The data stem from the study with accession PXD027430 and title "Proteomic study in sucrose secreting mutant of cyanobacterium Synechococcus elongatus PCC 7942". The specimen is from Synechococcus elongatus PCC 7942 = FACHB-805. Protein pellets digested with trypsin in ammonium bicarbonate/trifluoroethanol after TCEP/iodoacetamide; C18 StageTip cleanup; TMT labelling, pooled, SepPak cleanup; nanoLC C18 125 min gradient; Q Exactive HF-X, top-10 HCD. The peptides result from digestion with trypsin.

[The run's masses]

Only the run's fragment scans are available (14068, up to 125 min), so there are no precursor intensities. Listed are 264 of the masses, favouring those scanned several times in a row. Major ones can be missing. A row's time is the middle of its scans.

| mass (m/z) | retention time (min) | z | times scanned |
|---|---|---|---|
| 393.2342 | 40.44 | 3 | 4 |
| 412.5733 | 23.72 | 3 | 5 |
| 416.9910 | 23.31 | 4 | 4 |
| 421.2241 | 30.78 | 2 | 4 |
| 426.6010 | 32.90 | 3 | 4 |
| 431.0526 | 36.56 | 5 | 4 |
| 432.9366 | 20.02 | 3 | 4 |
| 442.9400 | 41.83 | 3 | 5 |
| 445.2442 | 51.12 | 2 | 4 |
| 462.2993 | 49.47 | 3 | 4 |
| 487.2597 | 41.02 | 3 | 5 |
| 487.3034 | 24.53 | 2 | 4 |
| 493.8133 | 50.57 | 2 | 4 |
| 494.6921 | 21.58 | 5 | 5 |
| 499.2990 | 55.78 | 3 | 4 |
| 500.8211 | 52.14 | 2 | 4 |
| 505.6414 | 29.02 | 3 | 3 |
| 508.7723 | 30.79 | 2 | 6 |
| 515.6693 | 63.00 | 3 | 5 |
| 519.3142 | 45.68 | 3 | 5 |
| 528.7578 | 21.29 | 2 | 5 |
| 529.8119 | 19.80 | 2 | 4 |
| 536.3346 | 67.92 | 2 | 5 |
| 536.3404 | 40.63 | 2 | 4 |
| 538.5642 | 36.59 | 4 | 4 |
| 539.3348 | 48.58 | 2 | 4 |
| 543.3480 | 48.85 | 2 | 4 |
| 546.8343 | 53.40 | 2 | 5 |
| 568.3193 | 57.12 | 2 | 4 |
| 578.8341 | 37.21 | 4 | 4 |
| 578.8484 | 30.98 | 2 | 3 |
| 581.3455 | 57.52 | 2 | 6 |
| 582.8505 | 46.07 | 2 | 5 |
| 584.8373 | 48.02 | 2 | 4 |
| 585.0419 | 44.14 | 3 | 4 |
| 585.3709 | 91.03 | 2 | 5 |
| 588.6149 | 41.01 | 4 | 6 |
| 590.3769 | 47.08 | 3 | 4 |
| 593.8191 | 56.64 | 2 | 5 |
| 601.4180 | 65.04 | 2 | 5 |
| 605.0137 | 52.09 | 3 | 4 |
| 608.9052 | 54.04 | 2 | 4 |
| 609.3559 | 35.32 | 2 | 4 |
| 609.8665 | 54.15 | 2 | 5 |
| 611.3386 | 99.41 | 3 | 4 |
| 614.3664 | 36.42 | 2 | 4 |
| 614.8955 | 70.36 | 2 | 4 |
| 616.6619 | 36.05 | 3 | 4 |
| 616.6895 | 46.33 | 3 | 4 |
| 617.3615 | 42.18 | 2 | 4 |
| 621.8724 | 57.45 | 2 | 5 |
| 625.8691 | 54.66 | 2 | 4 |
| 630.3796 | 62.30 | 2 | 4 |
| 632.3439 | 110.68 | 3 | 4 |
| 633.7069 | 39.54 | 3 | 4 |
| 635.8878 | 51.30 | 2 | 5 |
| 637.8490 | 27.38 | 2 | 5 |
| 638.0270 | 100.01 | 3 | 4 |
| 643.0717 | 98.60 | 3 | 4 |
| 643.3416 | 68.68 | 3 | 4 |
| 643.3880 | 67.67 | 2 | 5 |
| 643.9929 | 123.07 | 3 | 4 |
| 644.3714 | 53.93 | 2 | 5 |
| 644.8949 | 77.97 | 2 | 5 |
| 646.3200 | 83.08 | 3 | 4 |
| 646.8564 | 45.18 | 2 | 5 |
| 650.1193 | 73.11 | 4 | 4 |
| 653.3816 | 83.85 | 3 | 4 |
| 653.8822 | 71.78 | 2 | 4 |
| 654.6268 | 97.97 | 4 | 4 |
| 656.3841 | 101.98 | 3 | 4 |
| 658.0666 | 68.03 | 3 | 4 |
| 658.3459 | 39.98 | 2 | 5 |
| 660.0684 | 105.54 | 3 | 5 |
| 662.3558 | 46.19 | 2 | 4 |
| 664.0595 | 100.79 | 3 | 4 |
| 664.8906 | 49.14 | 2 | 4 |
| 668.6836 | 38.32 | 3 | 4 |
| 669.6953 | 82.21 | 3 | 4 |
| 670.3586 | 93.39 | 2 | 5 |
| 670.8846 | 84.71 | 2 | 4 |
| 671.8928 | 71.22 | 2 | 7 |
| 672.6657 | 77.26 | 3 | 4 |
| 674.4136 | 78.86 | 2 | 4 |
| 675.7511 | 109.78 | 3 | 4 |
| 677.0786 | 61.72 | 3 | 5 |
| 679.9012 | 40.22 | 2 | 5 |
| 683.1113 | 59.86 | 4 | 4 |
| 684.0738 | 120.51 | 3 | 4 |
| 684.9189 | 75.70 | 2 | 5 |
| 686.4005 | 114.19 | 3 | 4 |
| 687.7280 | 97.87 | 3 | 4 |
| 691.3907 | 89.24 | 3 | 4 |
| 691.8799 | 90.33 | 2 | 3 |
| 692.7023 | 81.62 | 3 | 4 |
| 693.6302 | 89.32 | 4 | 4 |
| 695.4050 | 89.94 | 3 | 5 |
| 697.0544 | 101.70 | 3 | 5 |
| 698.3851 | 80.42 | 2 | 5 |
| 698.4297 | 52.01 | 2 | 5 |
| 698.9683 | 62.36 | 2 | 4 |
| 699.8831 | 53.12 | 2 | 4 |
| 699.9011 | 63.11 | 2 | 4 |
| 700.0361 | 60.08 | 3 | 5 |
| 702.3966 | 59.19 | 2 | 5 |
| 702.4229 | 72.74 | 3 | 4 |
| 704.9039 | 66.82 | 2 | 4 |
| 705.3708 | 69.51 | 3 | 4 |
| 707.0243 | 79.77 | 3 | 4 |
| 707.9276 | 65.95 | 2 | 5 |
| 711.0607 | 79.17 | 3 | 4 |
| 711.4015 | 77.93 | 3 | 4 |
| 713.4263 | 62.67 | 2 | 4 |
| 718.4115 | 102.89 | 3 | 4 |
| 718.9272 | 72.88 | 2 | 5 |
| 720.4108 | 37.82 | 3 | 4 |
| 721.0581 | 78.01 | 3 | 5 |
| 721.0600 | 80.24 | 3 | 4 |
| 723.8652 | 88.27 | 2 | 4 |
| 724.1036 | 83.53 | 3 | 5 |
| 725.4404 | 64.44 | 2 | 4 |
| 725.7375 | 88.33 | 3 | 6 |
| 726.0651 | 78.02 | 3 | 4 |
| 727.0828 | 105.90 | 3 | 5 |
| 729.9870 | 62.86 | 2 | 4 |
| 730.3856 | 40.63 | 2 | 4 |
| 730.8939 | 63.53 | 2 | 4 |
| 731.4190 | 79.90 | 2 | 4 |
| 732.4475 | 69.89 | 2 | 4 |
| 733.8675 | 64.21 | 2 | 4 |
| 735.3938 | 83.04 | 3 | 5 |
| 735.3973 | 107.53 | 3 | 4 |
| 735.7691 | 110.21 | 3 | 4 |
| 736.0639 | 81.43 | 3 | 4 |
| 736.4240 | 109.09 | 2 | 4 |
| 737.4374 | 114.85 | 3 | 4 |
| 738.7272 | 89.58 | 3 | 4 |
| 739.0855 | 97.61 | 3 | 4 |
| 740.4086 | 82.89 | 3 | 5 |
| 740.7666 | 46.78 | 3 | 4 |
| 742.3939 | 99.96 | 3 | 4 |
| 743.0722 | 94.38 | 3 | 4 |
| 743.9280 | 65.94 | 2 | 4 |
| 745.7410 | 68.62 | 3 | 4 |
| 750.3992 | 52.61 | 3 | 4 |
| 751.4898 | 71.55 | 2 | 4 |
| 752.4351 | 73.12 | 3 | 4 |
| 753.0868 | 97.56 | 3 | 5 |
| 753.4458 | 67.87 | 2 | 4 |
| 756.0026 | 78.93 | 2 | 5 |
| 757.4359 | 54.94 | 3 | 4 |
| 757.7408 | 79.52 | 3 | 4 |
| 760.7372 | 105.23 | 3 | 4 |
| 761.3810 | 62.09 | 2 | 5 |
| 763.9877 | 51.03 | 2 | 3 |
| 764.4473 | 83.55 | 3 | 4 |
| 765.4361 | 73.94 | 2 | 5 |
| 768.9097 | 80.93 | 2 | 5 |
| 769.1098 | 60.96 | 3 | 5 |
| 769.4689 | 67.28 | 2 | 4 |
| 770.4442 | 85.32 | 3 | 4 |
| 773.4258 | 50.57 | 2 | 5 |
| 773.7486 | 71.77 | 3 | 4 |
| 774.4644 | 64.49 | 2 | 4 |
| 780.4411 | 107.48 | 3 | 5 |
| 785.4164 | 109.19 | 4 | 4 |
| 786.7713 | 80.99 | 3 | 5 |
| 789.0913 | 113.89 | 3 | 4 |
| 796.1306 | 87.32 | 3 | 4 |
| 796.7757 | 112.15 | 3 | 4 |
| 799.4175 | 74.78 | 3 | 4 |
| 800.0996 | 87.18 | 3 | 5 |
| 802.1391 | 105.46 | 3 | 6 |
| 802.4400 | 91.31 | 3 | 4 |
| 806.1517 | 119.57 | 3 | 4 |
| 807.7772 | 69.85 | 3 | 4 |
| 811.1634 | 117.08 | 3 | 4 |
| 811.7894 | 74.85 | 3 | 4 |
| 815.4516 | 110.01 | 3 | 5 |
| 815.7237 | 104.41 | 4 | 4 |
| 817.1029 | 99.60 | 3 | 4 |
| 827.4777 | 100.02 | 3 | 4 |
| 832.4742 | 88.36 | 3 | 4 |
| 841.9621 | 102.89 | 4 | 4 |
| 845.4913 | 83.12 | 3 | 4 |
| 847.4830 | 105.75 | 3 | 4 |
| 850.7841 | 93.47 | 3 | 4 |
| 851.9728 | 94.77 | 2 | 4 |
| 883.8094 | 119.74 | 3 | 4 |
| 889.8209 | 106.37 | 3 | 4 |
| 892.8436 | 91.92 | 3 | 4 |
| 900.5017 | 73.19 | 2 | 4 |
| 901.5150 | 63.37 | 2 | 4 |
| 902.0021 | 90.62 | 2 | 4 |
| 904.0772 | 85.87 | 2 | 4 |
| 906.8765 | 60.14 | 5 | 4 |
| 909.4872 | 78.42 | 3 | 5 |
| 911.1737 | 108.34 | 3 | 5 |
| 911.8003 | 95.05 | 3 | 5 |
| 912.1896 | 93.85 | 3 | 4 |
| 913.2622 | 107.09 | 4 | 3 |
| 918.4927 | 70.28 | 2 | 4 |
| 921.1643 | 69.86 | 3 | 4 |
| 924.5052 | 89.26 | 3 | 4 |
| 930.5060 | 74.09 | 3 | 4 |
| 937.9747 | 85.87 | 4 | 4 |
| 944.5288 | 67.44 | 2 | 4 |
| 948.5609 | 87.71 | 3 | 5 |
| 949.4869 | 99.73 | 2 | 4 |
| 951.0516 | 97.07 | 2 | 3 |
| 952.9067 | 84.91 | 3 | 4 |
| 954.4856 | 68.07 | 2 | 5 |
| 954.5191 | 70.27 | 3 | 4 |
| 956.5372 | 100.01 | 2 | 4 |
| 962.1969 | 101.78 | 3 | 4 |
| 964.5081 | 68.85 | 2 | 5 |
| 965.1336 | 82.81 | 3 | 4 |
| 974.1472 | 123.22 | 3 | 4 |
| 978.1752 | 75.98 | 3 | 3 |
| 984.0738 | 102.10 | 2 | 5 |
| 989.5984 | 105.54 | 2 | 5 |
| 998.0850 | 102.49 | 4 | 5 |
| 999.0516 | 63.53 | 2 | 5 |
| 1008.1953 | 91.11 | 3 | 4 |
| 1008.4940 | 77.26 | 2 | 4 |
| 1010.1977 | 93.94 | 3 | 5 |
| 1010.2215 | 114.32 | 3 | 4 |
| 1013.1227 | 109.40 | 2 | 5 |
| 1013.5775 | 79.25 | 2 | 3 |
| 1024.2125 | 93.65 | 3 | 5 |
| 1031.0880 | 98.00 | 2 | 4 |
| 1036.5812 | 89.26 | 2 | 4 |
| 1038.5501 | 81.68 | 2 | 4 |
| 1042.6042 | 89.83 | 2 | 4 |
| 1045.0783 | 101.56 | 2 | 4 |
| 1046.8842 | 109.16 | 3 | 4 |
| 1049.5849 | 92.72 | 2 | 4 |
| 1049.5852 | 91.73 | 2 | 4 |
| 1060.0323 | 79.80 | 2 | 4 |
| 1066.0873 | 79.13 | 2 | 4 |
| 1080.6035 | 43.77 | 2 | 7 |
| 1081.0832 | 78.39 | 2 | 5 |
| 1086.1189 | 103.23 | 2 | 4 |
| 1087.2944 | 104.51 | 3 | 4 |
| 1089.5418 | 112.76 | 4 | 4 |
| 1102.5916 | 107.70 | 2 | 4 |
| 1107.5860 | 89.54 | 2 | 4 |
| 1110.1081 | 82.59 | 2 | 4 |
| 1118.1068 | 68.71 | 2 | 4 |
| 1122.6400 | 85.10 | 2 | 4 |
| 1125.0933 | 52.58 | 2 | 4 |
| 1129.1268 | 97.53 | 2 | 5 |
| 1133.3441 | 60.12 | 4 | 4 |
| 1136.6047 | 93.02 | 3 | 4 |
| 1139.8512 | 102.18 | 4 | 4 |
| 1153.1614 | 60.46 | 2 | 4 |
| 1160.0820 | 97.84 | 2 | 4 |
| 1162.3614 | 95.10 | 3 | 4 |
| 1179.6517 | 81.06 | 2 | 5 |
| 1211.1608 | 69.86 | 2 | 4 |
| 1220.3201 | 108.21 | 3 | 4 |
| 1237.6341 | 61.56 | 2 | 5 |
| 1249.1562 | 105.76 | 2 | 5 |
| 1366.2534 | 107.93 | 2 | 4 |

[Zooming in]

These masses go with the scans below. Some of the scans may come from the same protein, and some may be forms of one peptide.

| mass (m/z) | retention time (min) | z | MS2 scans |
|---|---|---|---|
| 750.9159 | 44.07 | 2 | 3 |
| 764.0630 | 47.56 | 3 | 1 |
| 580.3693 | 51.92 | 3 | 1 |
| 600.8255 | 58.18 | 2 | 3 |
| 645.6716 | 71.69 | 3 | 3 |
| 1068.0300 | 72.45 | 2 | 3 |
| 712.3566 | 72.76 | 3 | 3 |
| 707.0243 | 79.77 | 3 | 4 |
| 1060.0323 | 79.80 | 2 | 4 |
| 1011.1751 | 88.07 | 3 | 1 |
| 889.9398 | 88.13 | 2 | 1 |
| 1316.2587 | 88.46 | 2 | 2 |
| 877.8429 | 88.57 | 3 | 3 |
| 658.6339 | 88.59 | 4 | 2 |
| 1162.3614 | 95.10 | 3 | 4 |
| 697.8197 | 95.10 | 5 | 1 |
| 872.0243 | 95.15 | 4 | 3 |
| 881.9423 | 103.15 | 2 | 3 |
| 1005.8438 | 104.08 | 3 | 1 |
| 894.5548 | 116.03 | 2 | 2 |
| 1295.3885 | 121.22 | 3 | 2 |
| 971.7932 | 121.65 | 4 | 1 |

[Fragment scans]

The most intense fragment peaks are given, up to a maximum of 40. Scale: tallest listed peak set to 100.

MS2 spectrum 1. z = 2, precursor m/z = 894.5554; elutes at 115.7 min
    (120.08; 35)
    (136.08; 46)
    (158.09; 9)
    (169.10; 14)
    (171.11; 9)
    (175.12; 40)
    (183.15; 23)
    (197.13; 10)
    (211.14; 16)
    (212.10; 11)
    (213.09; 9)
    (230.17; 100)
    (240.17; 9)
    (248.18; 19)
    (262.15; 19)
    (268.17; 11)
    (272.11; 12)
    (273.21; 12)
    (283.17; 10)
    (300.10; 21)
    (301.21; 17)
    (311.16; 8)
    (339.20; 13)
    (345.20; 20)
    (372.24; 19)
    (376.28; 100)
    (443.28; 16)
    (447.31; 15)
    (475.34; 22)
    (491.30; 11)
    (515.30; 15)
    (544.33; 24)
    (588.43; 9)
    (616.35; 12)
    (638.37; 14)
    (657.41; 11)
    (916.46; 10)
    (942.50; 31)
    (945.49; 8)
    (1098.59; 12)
Leading candidate: [+229.1629]-AAATISANSALIVK[+229.1629] 99%
From: Allophycocyanin beta chain (apcB, P06113)
Ion assignments: 230.17 [intact tag]; 273.21 [a1]; 301.21 [b1]; 372.24 [b2]; 376.28 [y1]; 443.28 [b3]; 475.34 [y2]; 544.33 [b4]; 588.43 [y3]; 657.41 [b5]

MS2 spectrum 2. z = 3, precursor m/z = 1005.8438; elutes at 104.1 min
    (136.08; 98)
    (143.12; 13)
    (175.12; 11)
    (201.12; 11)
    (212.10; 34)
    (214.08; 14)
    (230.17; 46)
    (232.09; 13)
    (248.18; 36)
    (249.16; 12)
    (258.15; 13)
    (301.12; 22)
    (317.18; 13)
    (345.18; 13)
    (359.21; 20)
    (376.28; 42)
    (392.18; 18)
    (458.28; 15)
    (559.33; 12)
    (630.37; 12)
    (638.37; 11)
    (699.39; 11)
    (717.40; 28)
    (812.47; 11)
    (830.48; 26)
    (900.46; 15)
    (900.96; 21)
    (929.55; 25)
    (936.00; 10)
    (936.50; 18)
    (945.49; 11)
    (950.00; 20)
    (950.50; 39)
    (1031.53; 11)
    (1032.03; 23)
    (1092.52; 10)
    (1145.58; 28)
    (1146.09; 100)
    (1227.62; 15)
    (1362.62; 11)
Leading candidate: [+229.1629]-EVTASLVGPDAGREMGVYLDYISSGLS 90%
From: Allophycocyanin beta chain (apcB, P06113)
Ion assignments: 136.08 [immonium Y]; 201.12 [y2-H2O]; 214.08 [int SSG-H2O]; 230.17 [intact tag]; 232.09 [int SSG]; 258.15 [y3-H2O]; 345.18 [y4-H2O]; 359.21 [b1]; 392.18 [int YLD]; 458.28 [b2]; 559.33 [b3]; 630.37 [b4]; 699.39 [b5-H2O]; 717.40 [b5]; 812.47 [b6-H2O]; 830.48 [b6]; 900.46 [b16²⁺]; 900.96 [b16²⁺ M+1]; 929.55 [b7]; 950.00 [b17²⁺]; 950.50 [b17²⁺ M+1]; 1031.53 [b18²⁺]; 1032.03 [b18²⁺ M+1]; 1145.58 [b20²⁺]

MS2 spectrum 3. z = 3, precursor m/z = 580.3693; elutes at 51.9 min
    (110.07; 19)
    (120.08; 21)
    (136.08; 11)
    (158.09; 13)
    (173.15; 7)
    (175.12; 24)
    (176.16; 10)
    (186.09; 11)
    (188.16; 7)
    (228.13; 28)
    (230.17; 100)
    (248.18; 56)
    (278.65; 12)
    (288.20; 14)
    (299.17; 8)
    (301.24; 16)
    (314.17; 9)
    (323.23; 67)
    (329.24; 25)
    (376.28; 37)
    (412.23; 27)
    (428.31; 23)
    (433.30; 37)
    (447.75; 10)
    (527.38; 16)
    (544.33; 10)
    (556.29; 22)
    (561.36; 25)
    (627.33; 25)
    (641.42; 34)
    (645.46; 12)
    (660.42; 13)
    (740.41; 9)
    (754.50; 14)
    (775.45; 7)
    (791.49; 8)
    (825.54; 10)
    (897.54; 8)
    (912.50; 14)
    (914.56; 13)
Leading candidate: [+229.1629]-VVVNLAPGDLRK[+229.1629] 99%
From: Mg chelatase-related protein (Synpcc7942_1391, Q31NE8)
Ion assignments: 230.17 [intact tag]; 299.17 [int NLA]; 301.24 [a1]; 323.23 [y3²⁺]; 329.24 [b1]; 376.28 [y1]; 428.31 [b2]; 527.38 [b3]; 641.42 [b4]; 645.46 [y3]; 754.50 [b5]; 825.54 [b6]; 897.54 [y6-NH3]; 914.56 [y6]

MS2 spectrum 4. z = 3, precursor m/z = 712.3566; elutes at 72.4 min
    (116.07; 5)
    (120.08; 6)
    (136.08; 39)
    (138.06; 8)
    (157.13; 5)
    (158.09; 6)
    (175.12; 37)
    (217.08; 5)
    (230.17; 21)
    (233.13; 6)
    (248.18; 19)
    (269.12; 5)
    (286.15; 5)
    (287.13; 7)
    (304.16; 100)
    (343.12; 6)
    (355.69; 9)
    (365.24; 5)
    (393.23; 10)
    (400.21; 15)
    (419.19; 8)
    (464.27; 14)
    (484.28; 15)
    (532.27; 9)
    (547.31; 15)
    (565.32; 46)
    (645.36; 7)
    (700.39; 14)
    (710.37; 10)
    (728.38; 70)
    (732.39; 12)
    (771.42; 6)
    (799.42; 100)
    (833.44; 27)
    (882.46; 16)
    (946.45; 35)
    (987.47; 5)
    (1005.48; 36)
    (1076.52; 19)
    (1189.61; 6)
Leading candidate: [+229.1629]-YATYAM[+15.9949]LAGDTSILDER 99%
From: Allophycocyanin beta chain (apcB, P06113)
Ion assignments: 136.08 [immonium Y]; 158.09 [y1-NH3]; 175.12 [y1]; 217.08 [int DT]; 230.17 [intact tag]; 286.15 [y2-H2O]; 287.13 [y2-NH3]; 304.16 [y2]; 365.24 [a1]; 393.23 [b1]; 419.19 [y3]; 464.27 [b2]; 532.27 [y4]; 547.31 [b3-H2O]; 565.32 [b3]; 645.36 [y5]; 700.39 [a4]; 710.37 [b4-H2O]; 728.38 [b4]; 732.39 [y6]; 771.42 [a5]; 799.42 [b5]; 833.44 [y7]; 882.46 [b6-CH4SO]; 946.45 [b6]; 987.47 [y9-H2O]; 1005.48 [y9]; 1076.52 [y10]; 1189.61 [y11]

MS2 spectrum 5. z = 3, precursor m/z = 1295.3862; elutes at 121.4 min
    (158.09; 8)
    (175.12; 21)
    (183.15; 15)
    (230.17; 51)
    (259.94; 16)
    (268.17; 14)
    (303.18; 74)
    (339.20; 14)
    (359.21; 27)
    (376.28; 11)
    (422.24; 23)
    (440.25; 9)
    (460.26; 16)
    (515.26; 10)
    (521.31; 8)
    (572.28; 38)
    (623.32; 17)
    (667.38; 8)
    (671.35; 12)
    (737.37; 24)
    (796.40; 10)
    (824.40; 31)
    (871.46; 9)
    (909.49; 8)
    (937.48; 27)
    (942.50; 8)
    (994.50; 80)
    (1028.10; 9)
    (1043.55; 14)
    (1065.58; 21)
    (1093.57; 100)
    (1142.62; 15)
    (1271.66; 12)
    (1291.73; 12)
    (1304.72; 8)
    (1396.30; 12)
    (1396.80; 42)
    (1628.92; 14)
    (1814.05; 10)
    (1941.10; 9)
Leading candidate: [+229.1629]-ETYNSLGVPIGATVQAIQAIK[+229.1629]EVTASLVGPDAGR 99%
From: Allophycocyanin beta chain (apcB, P06113)
Ion assignments: 158.09 [y1-NH3]; 175.12 [y1]; 230.17 [intact tag]; 268.17 [int PIG]; 303.18 [y3]; 339.20 [int PIGA]; 359.21 [b1]; 440.25 [int PIGAT]; 460.26 [b2]; 515.26 [y5]; 572.28 [y6]; 623.32 [b3]; 671.35 [y7]; 737.37 [b4]; 796.40 [a5]; 824.40 [b5]; 871.46 [y9]; 909.49 [a6]; 937.48 [b6]; 942.50 [y10]; 994.50 [b7]; 1043.55 [y11]; 1065.58 [a8]; 1093.57 [b8]; 1142.62 [y12]; 1271.66 [y13]; 1396.30 [y26²⁺]; 1628.92 [y14]; 1941.10 [y17]

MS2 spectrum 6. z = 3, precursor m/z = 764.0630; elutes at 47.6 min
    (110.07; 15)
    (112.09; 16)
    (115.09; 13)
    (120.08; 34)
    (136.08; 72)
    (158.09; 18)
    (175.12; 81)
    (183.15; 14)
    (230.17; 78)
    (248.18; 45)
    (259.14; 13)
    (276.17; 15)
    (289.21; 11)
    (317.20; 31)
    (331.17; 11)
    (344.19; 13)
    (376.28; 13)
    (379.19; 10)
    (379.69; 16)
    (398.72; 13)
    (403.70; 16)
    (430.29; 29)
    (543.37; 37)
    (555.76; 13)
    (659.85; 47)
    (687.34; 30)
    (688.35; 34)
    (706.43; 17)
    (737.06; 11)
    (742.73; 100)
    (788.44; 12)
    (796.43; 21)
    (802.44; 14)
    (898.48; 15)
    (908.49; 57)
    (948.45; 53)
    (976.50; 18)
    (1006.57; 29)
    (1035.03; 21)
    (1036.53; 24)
Leading candidate: [+229.1629]-SLLYSDITRPGGNM[+15.9949]YTTR 90%
From: Allophycocyanin beta chain (apcB, P06113)
Ion assignments: 112.09 [immonium R-NH3]; 136.08 [immonium Y]; 158.09 [y1-NH3]; 175.12 [y1]; 230.17 [intact tag]; 259.14 [y2-NH3]; 276.17 [y2]; 289.21 [a1]; 317.20 [b1]; 430.29 [b2]; 543.37 [b3]; 706.43 [b4]; 742.73 [precursor-CH4SO³⁺]; 802.44 [b13²⁺]; 908.49 [b6]; 948.45 [y9-CH4SO]

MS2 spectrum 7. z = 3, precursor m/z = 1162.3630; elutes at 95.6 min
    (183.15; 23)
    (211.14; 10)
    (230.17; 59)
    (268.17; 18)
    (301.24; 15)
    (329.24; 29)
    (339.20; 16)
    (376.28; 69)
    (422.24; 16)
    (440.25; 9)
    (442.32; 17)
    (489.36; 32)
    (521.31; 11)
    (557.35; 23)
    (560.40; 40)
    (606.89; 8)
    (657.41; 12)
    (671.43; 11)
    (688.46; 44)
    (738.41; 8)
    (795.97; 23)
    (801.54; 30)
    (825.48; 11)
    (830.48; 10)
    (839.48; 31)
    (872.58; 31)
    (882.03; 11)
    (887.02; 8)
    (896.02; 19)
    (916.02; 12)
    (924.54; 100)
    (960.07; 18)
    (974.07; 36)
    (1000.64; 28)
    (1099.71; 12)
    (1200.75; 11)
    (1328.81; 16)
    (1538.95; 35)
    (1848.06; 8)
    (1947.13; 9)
Leading candidate: [+229.1629]-VLNGLK[+229.1629]ETYNSLGVPIGATVQAIQAIK[+229.1629] 99%
From: Allophycocyanin beta chain (apcB, P06113)
Ion assignments: 183.15 [int PI-CO]; 211.14 [int PI]; 230.17 [intact tag]; 268.17 [int PIG]; 301.24 [a1]; 329.24 [b1]; 339.20 [int PIGA]; 376.28 [y1]; 440.25 [int PIGAT]; 442.32 [b2]; 489.36 [y2]; 560.40 [y3]; 606.89 [b7²⁺]; 657.41 [b8²⁺]; 671.43 [y4-NH3]; 688.46 [y4]; 795.97 [b10²⁺]; 801.54 [y5]; 830.48 [b11-H2O²⁺]; 839.48 [b11²⁺]; 872.58 [y6]; 887.02 [b12-H2O²⁺]; 896.02 [b12²⁺]; 916.02 [b13-NH3²⁺]; 924.54 [b13²⁺]; 974.07 [b14²⁺]; 1000.64 [y7]; 1099.71 [y8]; 1200.75 [y9]; 1328.81 [y11]; 1538.95 [y13]; 1848.06 [b13]; 1947.13 [b14]

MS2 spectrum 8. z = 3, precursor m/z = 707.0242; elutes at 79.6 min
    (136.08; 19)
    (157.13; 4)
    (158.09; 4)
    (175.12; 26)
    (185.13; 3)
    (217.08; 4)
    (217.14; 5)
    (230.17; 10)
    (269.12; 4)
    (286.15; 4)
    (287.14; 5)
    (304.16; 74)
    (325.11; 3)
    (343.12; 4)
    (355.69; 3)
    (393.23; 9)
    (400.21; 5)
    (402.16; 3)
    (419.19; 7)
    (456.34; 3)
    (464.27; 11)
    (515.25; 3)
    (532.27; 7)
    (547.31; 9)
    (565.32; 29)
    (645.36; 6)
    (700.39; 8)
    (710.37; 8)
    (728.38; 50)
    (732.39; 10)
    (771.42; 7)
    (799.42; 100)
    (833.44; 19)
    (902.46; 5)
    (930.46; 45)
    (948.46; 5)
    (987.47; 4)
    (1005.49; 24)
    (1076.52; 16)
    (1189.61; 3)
Compared with scan 4, this peptide measures about 16.00 Da lighter. Shared peaks include that scan's y3, y4, y5, y6, y7, y9, y10 and y11. Moved by the same mass: scan 4's b6 to 930.46.
Leading candidate: [+229.1629]-YATYAMLAGDTSILDER 99%
From: Allophycocyanin beta chain (apcB, P06113)
Ion assignments: 136.08 [immonium Y]; 157.13 [int LA-CO]; 158.09 [y1-NH3]; 175.12 [y1]; 185.13 [int LA]; 217.08 [int DT]; 230.17 [intact tag]; 286.15 [y2-H2O]; 287.14 [y2-NH3]; 304.16 [y2]; 393.23 [b1]; 402.16 [y3-NH3]; 419.19 [y3]; 464.27 [b2]; 515.25 [y4-NH3]; 532.27 [y4]; 547.31 [b3-H2O]; 565.32 [b3]; 645.36 [y5]; 700.39 [a4]; 710.37 [b4-H2O]; 728.38 [b4]; 732.39 [y6]; 771.42 [a5]; 799.42 [b5]; 833.44 [y7]; 902.46 [a6]; 930.46 [b6]; 948.46 [y8]; 987.47 [y9-H2O]; 1005.49 [y9]; 1076.52 [y10]; 1189.61 [y11]

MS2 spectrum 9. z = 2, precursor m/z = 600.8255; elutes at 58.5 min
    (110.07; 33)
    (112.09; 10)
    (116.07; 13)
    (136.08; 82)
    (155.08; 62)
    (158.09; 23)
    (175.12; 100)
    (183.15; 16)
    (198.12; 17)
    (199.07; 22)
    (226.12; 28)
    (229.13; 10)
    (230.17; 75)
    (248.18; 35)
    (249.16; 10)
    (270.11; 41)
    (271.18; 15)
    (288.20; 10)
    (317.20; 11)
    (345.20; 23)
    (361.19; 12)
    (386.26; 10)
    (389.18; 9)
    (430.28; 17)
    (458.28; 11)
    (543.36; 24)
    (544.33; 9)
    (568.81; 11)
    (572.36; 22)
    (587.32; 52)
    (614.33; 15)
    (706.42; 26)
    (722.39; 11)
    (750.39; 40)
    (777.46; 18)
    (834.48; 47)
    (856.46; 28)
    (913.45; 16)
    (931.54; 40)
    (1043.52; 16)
Leading candidate: [+229.1629]-DLEYYLR 99%
From: Allophycocyanin beta chain (apcB, P06113)
Ion assignments: 112.09 [immonium R-NH3]; 136.08 [immonium Y]; 158.09 [y1-NH3]; 175.12 [y1]; 230.17 [intact tag]; 271.18 [y2-NH3]; 288.20 [y2]; 317.20 [a1]; 345.20 [b1]; 458.28 [b2]; 587.32 [b3]; 614.33 [y4]; 722.39 [a4]; 750.39 [b4]; 856.46 [y6]; 913.45 [b5]

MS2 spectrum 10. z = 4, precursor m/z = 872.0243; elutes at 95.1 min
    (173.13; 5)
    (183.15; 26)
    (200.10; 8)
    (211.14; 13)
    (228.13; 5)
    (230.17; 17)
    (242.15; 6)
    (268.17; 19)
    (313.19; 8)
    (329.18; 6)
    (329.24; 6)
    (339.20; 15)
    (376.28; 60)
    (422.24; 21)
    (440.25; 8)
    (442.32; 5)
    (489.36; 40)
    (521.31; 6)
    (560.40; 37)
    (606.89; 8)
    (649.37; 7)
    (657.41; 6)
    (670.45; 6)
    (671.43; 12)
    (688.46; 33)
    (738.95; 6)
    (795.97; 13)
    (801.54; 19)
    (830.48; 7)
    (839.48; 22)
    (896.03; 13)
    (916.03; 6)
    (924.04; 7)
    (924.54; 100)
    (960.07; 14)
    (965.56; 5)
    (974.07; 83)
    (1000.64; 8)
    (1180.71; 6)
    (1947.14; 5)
The same neutral mass as scan 7, at another charge and at about the same time. Recurring here: scan 7's b14, b14²⁺, y1, y2, y3, y4, y5 and y7.
Leading candidate: [+229.1629]-VLNGLK[+229.1629]ETYNSLGVPIGATVQAIQAIK[+229.1629] 99%
From: Allophycocyanin beta chain (apcB, P06113)
Ion assignments: 183.15 [int PI-CO]; 200.10 [int QA]; 211.14 [int PI]; 228.13 [int LN]; 230.17 [intact tag]; 242.15 [int IQ]; 268.17 [int PIG]; 313.19 [int QAI]; 329.18 [int TVQ]; 329.24 [b1]; 339.20 [int PIGA]; 376.28 [y1]; 440.25 [int PIGAT]; 442.32 [b2]; 489.36 [y2]; 560.40 [y3]; 606.89 [b7²⁺]; 657.41 [b8²⁺]; 670.45 [y4-H2O]; 671.43 [y4-NH3]; 688.46 [y4]; 738.95 [b9²⁺]; 795.97 [b10²⁺]; 801.54 [y5]; 830.48 [b11-H2O²⁺]; 839.48 [b11²⁺]; 896.03 [b12²⁺]; 916.03 [b13-NH3²⁺]; 924.54 [b13²⁺]; 965.56 [b14-NH3²⁺]; 974.07 [b14²⁺]; 1000.64 [y7]; 1947.14 [b14]

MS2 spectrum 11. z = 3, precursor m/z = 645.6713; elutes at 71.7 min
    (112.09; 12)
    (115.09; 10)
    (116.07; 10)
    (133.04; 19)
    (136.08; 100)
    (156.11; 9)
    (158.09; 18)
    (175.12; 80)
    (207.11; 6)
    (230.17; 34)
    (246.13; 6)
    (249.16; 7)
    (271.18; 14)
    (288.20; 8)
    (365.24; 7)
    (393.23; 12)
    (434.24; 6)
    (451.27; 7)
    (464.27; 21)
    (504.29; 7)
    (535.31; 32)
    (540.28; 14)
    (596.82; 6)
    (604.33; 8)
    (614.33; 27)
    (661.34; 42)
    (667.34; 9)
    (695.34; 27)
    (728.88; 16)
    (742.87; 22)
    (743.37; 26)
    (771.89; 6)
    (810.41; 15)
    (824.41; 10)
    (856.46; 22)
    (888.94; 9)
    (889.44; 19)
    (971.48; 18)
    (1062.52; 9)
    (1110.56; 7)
Against scan 9, the neutral mass is about 734.36 Da heavier. Shared peaks include scan 9's y1, y2, y4 and y6.
Leading candidate: [+229.1629]-YAAC[+57.0215]IRDLEYYLR 99%
From: Allophycocyanin beta chain (apcB, P06113)
Ion assignments: 112.09 [immonium R-NH3]; 133.04 [immonium C(cam)]; 136.08 [immonium Y]; 158.09 [y1-NH3]; 175.12 [y1]; 230.17 [intact tag]; 271.18 [y2-NH3]; 288.20 [y2]; 365.24 [a1]; 393.23 [b1]; 434.24 [y3-NH3]; 451.27 [y3]; 464.27 [b2]; 535.31 [b3]; 540.28 [b7²⁺]; 596.82 [b8²⁺]; 614.33 [y4]; 661.34 [b9²⁺]; 667.34 [a4]; 695.34 [b4]; 742.87 [b10²⁺]; 743.37 [y5]; 771.89 [y12²⁺]; 824.41 [b11²⁺]; 856.46 [y6]; 971.48 [y7]; 1062.52 [b7-NH3]; 1110.56 [y8-NH3]

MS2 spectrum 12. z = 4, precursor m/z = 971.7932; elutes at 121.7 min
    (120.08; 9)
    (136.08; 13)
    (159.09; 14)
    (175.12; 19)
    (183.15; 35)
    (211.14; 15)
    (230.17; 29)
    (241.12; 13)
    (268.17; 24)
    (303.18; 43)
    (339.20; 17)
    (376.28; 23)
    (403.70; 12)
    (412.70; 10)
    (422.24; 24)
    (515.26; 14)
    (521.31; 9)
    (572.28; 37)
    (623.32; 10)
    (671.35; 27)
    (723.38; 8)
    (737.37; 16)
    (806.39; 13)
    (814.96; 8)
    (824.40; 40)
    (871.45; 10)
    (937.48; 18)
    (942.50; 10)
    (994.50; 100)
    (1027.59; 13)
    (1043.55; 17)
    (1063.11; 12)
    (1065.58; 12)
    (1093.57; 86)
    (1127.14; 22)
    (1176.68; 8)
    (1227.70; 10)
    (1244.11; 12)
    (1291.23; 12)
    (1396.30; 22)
The same neutral mass as scan 5, at another charge and at about the same time. Recurring here: scan 5's y1, y3, y5, y6, y7, y10, y11 and y26²⁺.
Leading candidate: [+229.1629]-ETYNSLGVPIGATVQAIQAIK[+229.1629]EVTASLVGPDAGR 99%
From: Allophycocyanin beta chain (apcB, P06113)
Ion assignments: 136.08 [immonium Y]; 175.12 [y1]; 183.15 [int PI-CO]; 211.14 [int PI]; 230.17 [intact tag]; 268.17 [int PIG]; 303.18 [y3]; 339.20 [int PIGA]; 515.26 [y5]; 572.28 [y6]; 623.32 [b3]; 671.35 [y7]; 737.37 [b4]; 806.39 [b5-H2O]; 814.96 [y14²⁺]; 824.40 [b5]; 937.48 [b6]; 942.50 [y10]; 994.50 [b7]; 1027.59 [y18²⁺]; 1043.55 [y11]; 1063.11 [y19²⁺]; 1065.58 [a8]; 1093.57 [b8]; 1127.14 [y20²⁺]; 1176.68 [y21²⁺]; 1291.23 [y24²⁺]; 1396.30 [y26²⁺]

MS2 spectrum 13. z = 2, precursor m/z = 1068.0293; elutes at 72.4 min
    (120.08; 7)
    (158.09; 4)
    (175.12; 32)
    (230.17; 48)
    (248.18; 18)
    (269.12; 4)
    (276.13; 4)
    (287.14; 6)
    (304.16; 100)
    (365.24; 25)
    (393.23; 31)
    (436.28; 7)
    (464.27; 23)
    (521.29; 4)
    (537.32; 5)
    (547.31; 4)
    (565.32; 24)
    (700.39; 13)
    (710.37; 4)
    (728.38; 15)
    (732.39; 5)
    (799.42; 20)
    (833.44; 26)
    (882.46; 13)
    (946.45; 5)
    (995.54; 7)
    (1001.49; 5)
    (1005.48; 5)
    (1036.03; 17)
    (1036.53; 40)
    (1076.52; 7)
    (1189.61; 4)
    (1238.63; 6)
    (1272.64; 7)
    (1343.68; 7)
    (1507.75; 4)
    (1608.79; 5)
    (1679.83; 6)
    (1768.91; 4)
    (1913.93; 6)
The same neutral mass as scan 4, in a different charge state and at about the same time. The peaks in common include that scan's b6, y1, y2, y6, y7, y9, y10 and y11.
Leading candidate: [+229.1629]-YATYAM[+15.9949]LAGDTSILDER 99%
From: Allophycocyanin beta chain (apcB, P06113)
Ion assignments: 158.09 [y1-NH3]; 175.12 [y1]; 230.17 [intact tag]; 287.14 [y2-NH3]; 304.16 [y2]; 365.24 [a1]; 393.23 [b1]; 436.28 [a2]; 464.27 [b2]; 537.32 [a3]; 547.31 [b3-H2O]; 565.32 [b3]; 700.39 [a4]; 710.37 [b4-H2O]; 728.38 [b4]; 732.39 [y6]; 799.42 [b5]; 833.44 [y7]; 882.46 [b6-CH4SO]; 946.45 [b6]; 995.54 [b7-CH4SO]; 1005.48 [y9]; 1036.03 [precursor-CH4SO²⁺]; 1036.53 [precursor-CH4SO²⁺ M+1]; 1076.52 [y10]; 1189.61 [y11]; 1238.63 [b10-CH4SO]; 1272.64 [y12-CH4SO]; 1343.68 [y13-CH4SO]

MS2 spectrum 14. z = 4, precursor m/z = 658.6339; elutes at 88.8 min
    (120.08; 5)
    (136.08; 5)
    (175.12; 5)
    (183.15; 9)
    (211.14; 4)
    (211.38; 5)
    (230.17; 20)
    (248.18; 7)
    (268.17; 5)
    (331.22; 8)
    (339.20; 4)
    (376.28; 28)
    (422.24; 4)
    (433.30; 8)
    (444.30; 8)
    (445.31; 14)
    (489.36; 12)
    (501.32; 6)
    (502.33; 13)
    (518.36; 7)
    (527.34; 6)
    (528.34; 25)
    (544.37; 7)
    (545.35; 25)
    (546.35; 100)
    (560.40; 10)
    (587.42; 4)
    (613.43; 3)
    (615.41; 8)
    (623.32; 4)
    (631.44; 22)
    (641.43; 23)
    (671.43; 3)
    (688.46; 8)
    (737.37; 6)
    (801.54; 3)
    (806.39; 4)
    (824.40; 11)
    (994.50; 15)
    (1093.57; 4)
Against scan 7, this peptide measures about 853.56 Da lighter. Shared peaks include that scan's y1, y2, y3, y4 and y5. Shifted by that mass: that scan's b13 to 994.50 (b7 here), b14 to 1093.57 (b8 here).
Leading candidate: [+229.1629]-ETYNSLGVPIGATVQAIQAIK[+229.1629] 98%
From: Allophycocyanin beta chain (apcB, P06113)
Ion assignments: 136.08 [immonium Y]; 230.17 [intact tag]; 268.17 [int PIG]; 331.22 [a1]; 339.20 [int PIGA]; 376.28 [y1]; 489.36 [y2]; 560.40 [y3]; 623.32 [b3]; 671.43 [y4-NH3]; 688.46 [y4]; 737.37 [b4]; 801.54 [y5]; 806.39 [b5-H2O]; 824.40 [b5]; 994.50 [b7]; 1093.57 [b8]

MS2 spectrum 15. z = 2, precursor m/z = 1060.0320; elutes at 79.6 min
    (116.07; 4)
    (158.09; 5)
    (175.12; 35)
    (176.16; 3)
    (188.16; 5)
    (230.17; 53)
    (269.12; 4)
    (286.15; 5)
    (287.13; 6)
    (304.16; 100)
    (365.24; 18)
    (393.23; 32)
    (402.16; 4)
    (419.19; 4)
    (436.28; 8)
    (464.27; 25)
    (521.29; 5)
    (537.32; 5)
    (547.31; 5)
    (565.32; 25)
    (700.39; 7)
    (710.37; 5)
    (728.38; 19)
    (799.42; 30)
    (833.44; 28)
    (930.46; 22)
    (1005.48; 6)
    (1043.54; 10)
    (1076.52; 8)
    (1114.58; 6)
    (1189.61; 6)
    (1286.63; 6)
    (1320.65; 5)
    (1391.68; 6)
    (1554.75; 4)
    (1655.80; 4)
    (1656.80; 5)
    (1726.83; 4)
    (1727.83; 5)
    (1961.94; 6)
The same neutral mass as scan 8, at another charge and at about the same time. The peaks in common include scan 8's b6, y1, y2, y3, y7, y9, y10 and y11.
Leading candidate: [+229.1629]-YATYAMLAGDTSILDER 99%
From: Allophycocyanin beta chain (apcB, P06113)
Ion assignments: 158.09 [y1-NH3]; 175.12 [y1]; 230.17 [intact tag]; 286.15 [y2-H2O]; 287.13 [y2-NH3]; 304.16 [y2]; 365.24 [a1]; 393.23 [b1]; 402.16 [y3-NH3]; 419.19 [y3]; 436.28 [a2]; 464.27 [b2]; 537.32 [a3]; 547.31 [b3-H2O]; 565.32 [b3]; 700.39 [a4]; 710.37 [b4-H2O]; 728.38 [b4]; 799.42 [b5]; 833.44 [y7]; 930.46 [b6]; 1005.48 [y9]; 1043.54 [b7]; 1076.52 [y10]; 1114.58 [b8]; 1189.61 [y11]; 1286.63 [b10]; 1320.65 [y12]; 1391.68 [y13]; 1554.75 [y14]; 1655.80 [y15]; 1656.80 [y15 M+1]; 1726.83 [y16]; 1727.83 [y16 M+1]

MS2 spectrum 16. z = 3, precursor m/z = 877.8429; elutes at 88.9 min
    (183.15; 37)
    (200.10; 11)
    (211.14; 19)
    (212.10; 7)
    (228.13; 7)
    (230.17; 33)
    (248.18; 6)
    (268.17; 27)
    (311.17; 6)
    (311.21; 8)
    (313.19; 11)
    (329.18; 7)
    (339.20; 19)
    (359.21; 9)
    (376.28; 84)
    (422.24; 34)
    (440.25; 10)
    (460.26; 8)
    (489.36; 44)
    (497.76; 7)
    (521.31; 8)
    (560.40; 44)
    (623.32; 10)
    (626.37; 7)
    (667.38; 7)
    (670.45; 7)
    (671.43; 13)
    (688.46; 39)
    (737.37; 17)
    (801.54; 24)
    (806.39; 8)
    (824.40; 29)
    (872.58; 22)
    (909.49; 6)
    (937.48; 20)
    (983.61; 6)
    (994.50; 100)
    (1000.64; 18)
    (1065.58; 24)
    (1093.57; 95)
The same neutral mass as scan 14, in a different charge state and at about the same time. Recurring here: scan 14's b5, b7, b8, y1, y2, y3, y4 and y5.
Leading candidate: [+229.1629]-ETYNSLGVPIGATVQAIQAIK[+229.1629] 99%
From: Allophycocyanin beta chain (apcB, P06113)
Ion assignments: 183.15 [int PI-CO]; 200.10 [int QA]; 211.14 [int PI]; 228.13 [int VQ]; 230.17 [intact tag]; 268.17 [int PIG]; 311.17 [int TVQ-H2O]; 313.19 [int QAI]; 329.18 [int TVQ]; 339.20 [int PIGA]; 359.21 [b1]; 376.28 [y1]; 440.25 [int PIGAT]; 460.26 [b2]; 489.36 [y2]; 560.40 [y3]; 623.32 [b3]; 670.45 [y4-H2O]; 671.43 [y4-NH3]; 688.46 [y4]; 737.37 [b4]; 801.54 [y5]; 806.39 [b5-H2O]; 824.40 [b5]; 872.58 [y6]; 909.49 [a6]; 937.48 [b6]; 983.61 [y7-NH3]; 994.50 [b7]; 1000.64 [y7]; 1065.58 [a8]; 1093.57 [b8]

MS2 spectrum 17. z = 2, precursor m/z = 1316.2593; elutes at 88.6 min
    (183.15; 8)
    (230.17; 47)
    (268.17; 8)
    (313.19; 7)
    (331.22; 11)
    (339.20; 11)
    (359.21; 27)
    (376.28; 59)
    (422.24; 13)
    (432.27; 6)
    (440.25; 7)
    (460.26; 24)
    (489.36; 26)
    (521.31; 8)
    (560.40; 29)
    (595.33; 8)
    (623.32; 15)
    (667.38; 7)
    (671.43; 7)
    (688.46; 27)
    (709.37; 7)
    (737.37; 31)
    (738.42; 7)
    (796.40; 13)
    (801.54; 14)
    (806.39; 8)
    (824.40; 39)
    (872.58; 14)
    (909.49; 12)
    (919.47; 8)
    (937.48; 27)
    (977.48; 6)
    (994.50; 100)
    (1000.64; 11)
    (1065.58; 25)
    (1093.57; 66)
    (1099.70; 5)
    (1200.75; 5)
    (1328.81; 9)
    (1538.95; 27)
The same neutral mass as scan 14, in a different charge state and at about the same time. Recurring here: scan 14's b5, b7, b8, y1, y2, y3, y4 and y5.
Leading candidate: [+229.1629]-ETYNSLGVPIGATVQAIQAIK[+229.1629] 99%
From: Allophycocyanin beta chain (apcB, P06113)
Ion assignments: 230.17 [intact tag]; 268.17 [int PIG]; 313.19 [int QAI]; 331.22 [a1]; 339.20 [int PIGA]; 359.21 [b1]; 376.28 [y1]; 432.27 [a2]; 440.25 [int PIGAT]; 460.26 [b2]; 489.36 [y2]; 560.40 [y3]; 595.33 [a3]; 623.32 [b3]; 671.43 [y4-NH3]; 688.46 [y4]; 709.37 [a4]; 737.37 [b4]; 796.40 [a5]; 801.54 [y5]; 806.39 [b5-H2O]; 824.40 [b5]; 872.58 [y6]; 909.49 [a6]; 919.47 [b6-H2O]; 937.48 [b6]; 977.48 [b7-NH3]; 994.50 [b7]; 1000.64 [y7]; 1065.58 [a8]; 1093.57 [b8]; 1099.70 [y8]; 1200.75 [y9]; 1328.81 [y11]; 1538.95 [y13]

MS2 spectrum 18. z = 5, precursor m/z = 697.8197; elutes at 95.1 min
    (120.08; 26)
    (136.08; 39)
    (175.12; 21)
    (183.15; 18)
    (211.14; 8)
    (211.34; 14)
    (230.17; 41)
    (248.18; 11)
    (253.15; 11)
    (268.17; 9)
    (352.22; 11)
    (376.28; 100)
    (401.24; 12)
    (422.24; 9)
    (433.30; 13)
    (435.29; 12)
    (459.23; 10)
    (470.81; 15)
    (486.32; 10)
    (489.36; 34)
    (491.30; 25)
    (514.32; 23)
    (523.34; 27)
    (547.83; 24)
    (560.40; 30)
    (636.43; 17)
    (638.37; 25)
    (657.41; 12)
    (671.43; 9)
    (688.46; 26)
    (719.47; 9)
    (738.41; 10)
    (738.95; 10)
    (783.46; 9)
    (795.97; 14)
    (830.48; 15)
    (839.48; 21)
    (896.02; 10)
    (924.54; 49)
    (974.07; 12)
The same neutral mass as scan 7, in a different charge state. Recurring here: scan 7's b11²⁺, b12²⁺, b13²⁺, b14²⁺, y1, y2, y3 and y4.
Leading candidate: [+229.1629]-VLNGLK[+229.1629]ETYNSLGVPIGATVQAIQAIK[+229.1629] 90%
From: Allophycocyanin beta chain (apcB, P06113)
Ion assignments: 136.08 [immonium Y]; 183.15 [int PI-CO]; 211.14 [int PI]; 230.17 [intact tag]; 268.17 [int PIG]; 376.28 [y1]; 489.36 [y2]; 560.40 [y3]; 657.41 [b8²⁺]; 671.43 [y4-NH3]; 688.46 [y4]; 738.95 [b9²⁺]; 795.97 [b10²⁺]; 830.48 [b11-H2O²⁺]; 839.48 [b11²⁺]; 896.02 [b12²⁺]; 924.54 [b13²⁺]; 974.07 [b14²⁺]

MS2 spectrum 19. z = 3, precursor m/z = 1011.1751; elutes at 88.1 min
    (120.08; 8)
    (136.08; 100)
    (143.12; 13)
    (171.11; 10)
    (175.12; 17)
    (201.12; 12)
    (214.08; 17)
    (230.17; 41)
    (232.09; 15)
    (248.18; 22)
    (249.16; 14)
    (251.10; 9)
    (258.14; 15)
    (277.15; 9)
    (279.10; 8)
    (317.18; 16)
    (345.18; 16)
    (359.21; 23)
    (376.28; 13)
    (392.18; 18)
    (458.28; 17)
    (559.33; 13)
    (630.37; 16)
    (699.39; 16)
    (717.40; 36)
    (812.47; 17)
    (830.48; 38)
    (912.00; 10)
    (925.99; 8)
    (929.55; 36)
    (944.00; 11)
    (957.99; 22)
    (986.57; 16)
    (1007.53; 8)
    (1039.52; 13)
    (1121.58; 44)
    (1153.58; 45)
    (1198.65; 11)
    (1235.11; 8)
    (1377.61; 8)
Compared with scan 2, this peptide measures about 15.99 Da heavier. The peaks in common include scan 2's b1, b2, b3, b4, b5, b6 and b7. Shifted by that mass, divided by the ion's charge: scan 2's b17²⁺ to 957.99, b18²⁺ to 1039.52, b20²⁺ to 1153.58.
Leading candidate: [+229.1629]-EVTASLVGPDAGREM[+15.9949]GVYLDYISSGLS 99%
From: Allophycocyanin beta chain (apcB, P06113)
Ion assignments: 136.08 [immonium Y]; 143.12 [int GL-CO]; 171.11 [int GL]; 201.12 [y2-H2O]; 214.08 [int SSG-H2O]; 230.17 [intact tag]; 232.09 [int SSG]; 249.16 [int YL-CO]; 251.10 [int DY-CO]; 258.14 [y3-H2O]; 277.15 [int YL]; 279.10 [int DY]; 345.18 [y4-H2O]; 359.21 [b1]; 392.18 [int YLD]; 458.28 [b2]; 559.33 [b3]; 630.37 [b4]; 699.39 [b5-H2O]; 717.40 [b5]; 812.47 [b6-H2O]; 830.48 [b6]; 929.55 [b7]; 957.99 [b17²⁺]; 986.57 [b8]; 1039.52 [b18²⁺]; 1153.58 [b20²⁺]; 1198.65 [b10]; 1235.11 [b21²⁺]

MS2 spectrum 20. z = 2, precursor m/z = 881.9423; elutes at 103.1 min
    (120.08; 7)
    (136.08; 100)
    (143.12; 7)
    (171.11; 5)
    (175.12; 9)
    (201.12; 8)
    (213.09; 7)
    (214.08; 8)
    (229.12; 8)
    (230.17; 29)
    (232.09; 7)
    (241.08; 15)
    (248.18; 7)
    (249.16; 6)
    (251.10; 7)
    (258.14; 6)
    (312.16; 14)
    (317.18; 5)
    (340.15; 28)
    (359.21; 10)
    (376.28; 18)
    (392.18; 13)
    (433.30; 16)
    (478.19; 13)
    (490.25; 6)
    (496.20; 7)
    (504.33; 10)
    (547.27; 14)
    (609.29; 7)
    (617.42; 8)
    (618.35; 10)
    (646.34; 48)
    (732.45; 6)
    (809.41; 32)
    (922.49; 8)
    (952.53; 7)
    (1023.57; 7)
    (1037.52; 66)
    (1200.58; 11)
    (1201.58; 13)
Leading candidate: [+229.1629]-EMGVYLDYISSGLS 99%
From: Allophycocyanin beta chain (apcB, P06113)
Ion assignments: 136.08 [immonium Y]; 143.12 [int GL-CO]; 171.11 [int GL]; 201.12 [y2-H2O]; 214.08 [int SSG-H2O]; 229.12 [int LD]; 230.17 [intact tag]; 232.09 [int SSG]; 258.14 [y3-H2O]; 359.21 [b1]; 392.18 [int YLD]; 490.25 [b2]; 547.27 [b3]; 618.35 [a4]; 646.34 [b4]; 809.41 [b5]; 922.49 [b6]; 1037.52 [b7]; 1200.58 [b8]; 1201.58 [b8 M+1]

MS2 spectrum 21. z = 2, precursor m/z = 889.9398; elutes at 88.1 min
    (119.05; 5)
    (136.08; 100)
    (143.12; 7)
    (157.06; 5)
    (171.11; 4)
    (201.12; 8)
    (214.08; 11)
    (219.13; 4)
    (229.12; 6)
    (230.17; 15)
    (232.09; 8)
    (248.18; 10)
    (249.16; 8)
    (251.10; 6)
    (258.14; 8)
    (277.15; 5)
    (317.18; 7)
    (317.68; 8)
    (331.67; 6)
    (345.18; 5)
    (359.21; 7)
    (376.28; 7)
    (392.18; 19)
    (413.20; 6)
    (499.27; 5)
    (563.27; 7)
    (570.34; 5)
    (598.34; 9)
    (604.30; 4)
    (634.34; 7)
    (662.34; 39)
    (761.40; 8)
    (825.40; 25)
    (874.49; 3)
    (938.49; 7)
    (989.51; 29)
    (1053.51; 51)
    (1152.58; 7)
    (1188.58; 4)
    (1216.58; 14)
Relative to scan 20, the neutral mass is about 15.99 Da heavier. The peaks in common include that scan's b1. Moved by the same mass: scan 20's b3 to 563.27, b4 to 662.34, b5 to 825.40, b6 to 938.49, b7 to 1053.51.
Leading candidate: [+229.1629]-EM[+15.9949]GVYLDYISSGLS 99%
From: Allophycocyanin beta chain (apcB, P06113)
Ion assignments: 136.08 [immonium Y]; 143.12 [int GL-CO]; 171.11 [int GL]; 201.12 [y2-H2O]; 214.08 [int SSG-H2O]; 219.13 [y2]; 229.12 [int LD]; 230.17 [intact tag]; 232.09 [int SSG]; 249.16 [int YL-CO]; 258.14 [y3-H2O]; 277.15 [int YL]; 345.18 [y4-H2O]; 359.21 [b1]; 392.18 [int YLD]; 499.27 [b3-CH4SO]; 563.27 [b3]; 598.34 [b4-CH4SO]; 634.34 [a4]; 662.34 [b4]; 761.40 [b5-CH4SO]; 825.40 [b5]; 874.49 [b6-CH4SO]; 938.49 [b6]; 989.51 [b7-CH4SO]; 1053.51 [b7]; 1152.58 [b8-CH4SO]; 1188.58 [a8]; 1216.58 [b8]

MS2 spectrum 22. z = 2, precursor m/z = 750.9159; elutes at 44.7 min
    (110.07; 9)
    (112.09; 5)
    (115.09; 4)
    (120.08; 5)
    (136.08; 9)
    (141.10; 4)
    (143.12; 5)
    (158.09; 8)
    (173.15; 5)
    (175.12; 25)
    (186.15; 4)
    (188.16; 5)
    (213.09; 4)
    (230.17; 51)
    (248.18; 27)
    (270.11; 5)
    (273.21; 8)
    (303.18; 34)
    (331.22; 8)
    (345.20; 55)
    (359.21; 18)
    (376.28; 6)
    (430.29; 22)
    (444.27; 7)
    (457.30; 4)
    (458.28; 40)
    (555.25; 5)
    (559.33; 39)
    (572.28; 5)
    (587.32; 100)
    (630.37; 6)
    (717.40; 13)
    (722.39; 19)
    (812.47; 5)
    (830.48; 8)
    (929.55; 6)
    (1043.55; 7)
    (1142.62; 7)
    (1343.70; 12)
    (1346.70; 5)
Against scan 2, this peptide measures about 1514.69 Da lighter. Shared peaks include that scan's b1, b2, b3, b4, b5, b6 and b7.
Leading candidate: [+229.1629]-EVTASLVGPDAGR 99%
From: Allophycocyanin beta chain (apcB, P06113)
Ion assignments: 112.09 [immonium R-NH3]; 158.09 [y1-NH3]; 175.12 [y1]; 213.09 [int PD]; 230.17 [intact tag]; 270.11 [int GPD]; 303.18 [y3]; 331.22 [a1]; 359.21 [b1]; 430.29 [a2]; 458.28 [b2]; 555.25 [y6-NH3]; 559.33 [b3]; 572.28 [y6]; 630.37 [b4]; 717.40 [b5]; 812.47 [b6-H2O]; 830.48 [b6]; 929.55 [b7]; 1043.55 [y11]; 1142.62 [y12]

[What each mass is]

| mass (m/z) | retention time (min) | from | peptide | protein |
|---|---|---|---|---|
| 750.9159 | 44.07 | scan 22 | [+229.1629]-EVTASLVGPDAGR | apcB |
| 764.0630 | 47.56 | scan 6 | [+229.1629]-SLLYSDITRPGGNM[+15.9949]YTTR | apcB |
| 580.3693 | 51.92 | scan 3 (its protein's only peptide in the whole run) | [+229.1629]-VVVNLAPGDLRK[+229.1629] | Mg chelatase-related protein (Q31NE8) (rests on one peptide) |
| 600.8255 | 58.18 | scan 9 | [+229.1629]-DLEYYLR | apcB |
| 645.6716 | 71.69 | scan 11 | [+229.1629]-YAAC[+57.0215]IRDLEYYLR | apcB |
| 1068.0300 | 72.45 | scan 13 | [+229.1629]-YATYAM[+15.9949]LAGDTSILDER | apcB |
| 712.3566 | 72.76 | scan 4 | [+229.1629]-YATYAM[+15.9949]LAGDTSILDER | apcB |
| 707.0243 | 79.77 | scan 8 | [+229.1629]-YATYAMLAGDTSILDER | apcB |
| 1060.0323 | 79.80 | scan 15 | [+229.1629]-YATYAMLAGDTSILDER | apcB |
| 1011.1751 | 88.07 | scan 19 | [+229.1629]-EVTASLVGPDAGREM[+15.9949]GVYLDYISSGLS | apcB |
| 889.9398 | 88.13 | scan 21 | [+229.1629]-EM[+15.9949]GVYLDYISSGLS | apcB |
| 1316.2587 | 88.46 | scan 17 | [+229.1629]-ETYNSLGVPIGATVQAIQAIK[+229.1629] | apcB |
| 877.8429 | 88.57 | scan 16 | [+229.1629]-ETYNSLGVPIGATVQAIQAIK[+229.1629] | apcB |
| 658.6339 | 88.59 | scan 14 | [+229.1629]-ETYNSLGVPIGATVQAIQAIK[+229.1629] | apcB |
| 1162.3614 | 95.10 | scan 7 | [+229.1629]-VLNGLK[+229.1629]ETYNSLGVPIGATVQAIQAIK[+229.1629] | apcB |
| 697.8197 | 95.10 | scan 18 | [+229.1629]-VLNGLK[+229.1629]ETYNSLGVPIGATVQAIQAIK[+229.1629] | apcB |
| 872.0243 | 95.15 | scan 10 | [+229.1629]-VLNGLK[+229.1629]ETYNSLGVPIGATVQAIQAIK[+229.1629] | apcB |
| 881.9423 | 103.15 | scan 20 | [+229.1629]-EMGVYLDYISSGLS | apcB |
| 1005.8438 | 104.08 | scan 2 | [+229.1629]-EVTASLVGPDAGREMGVYLDYISSGLS | apcB |
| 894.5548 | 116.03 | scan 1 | [+229.1629]-AAATISANSALIVK[+229.1629] | apcB |
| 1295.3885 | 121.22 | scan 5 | [+229.1629]-ETYNSLGVPIGATVQAIQAIK[+229.1629]EVTASLVGPDAGR | apcB |
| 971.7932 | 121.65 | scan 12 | [+229.1629]-ETYNSLGVPIGATVQAIQAIK[+229.1629]EVTASLVGPDAGR | apcB |

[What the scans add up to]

- Scans 1, 2, 4, 5, 6, 7, 8, 9, 10, 11, 12, 13, 14, 15, 16, 17, 18, 19, 20, 21 and 22: 11 peptides of Allophycocyanin beta chain (apcB, P06113). These scans cover residues 40-53, 59-76 and 78-161 of its 161 residues.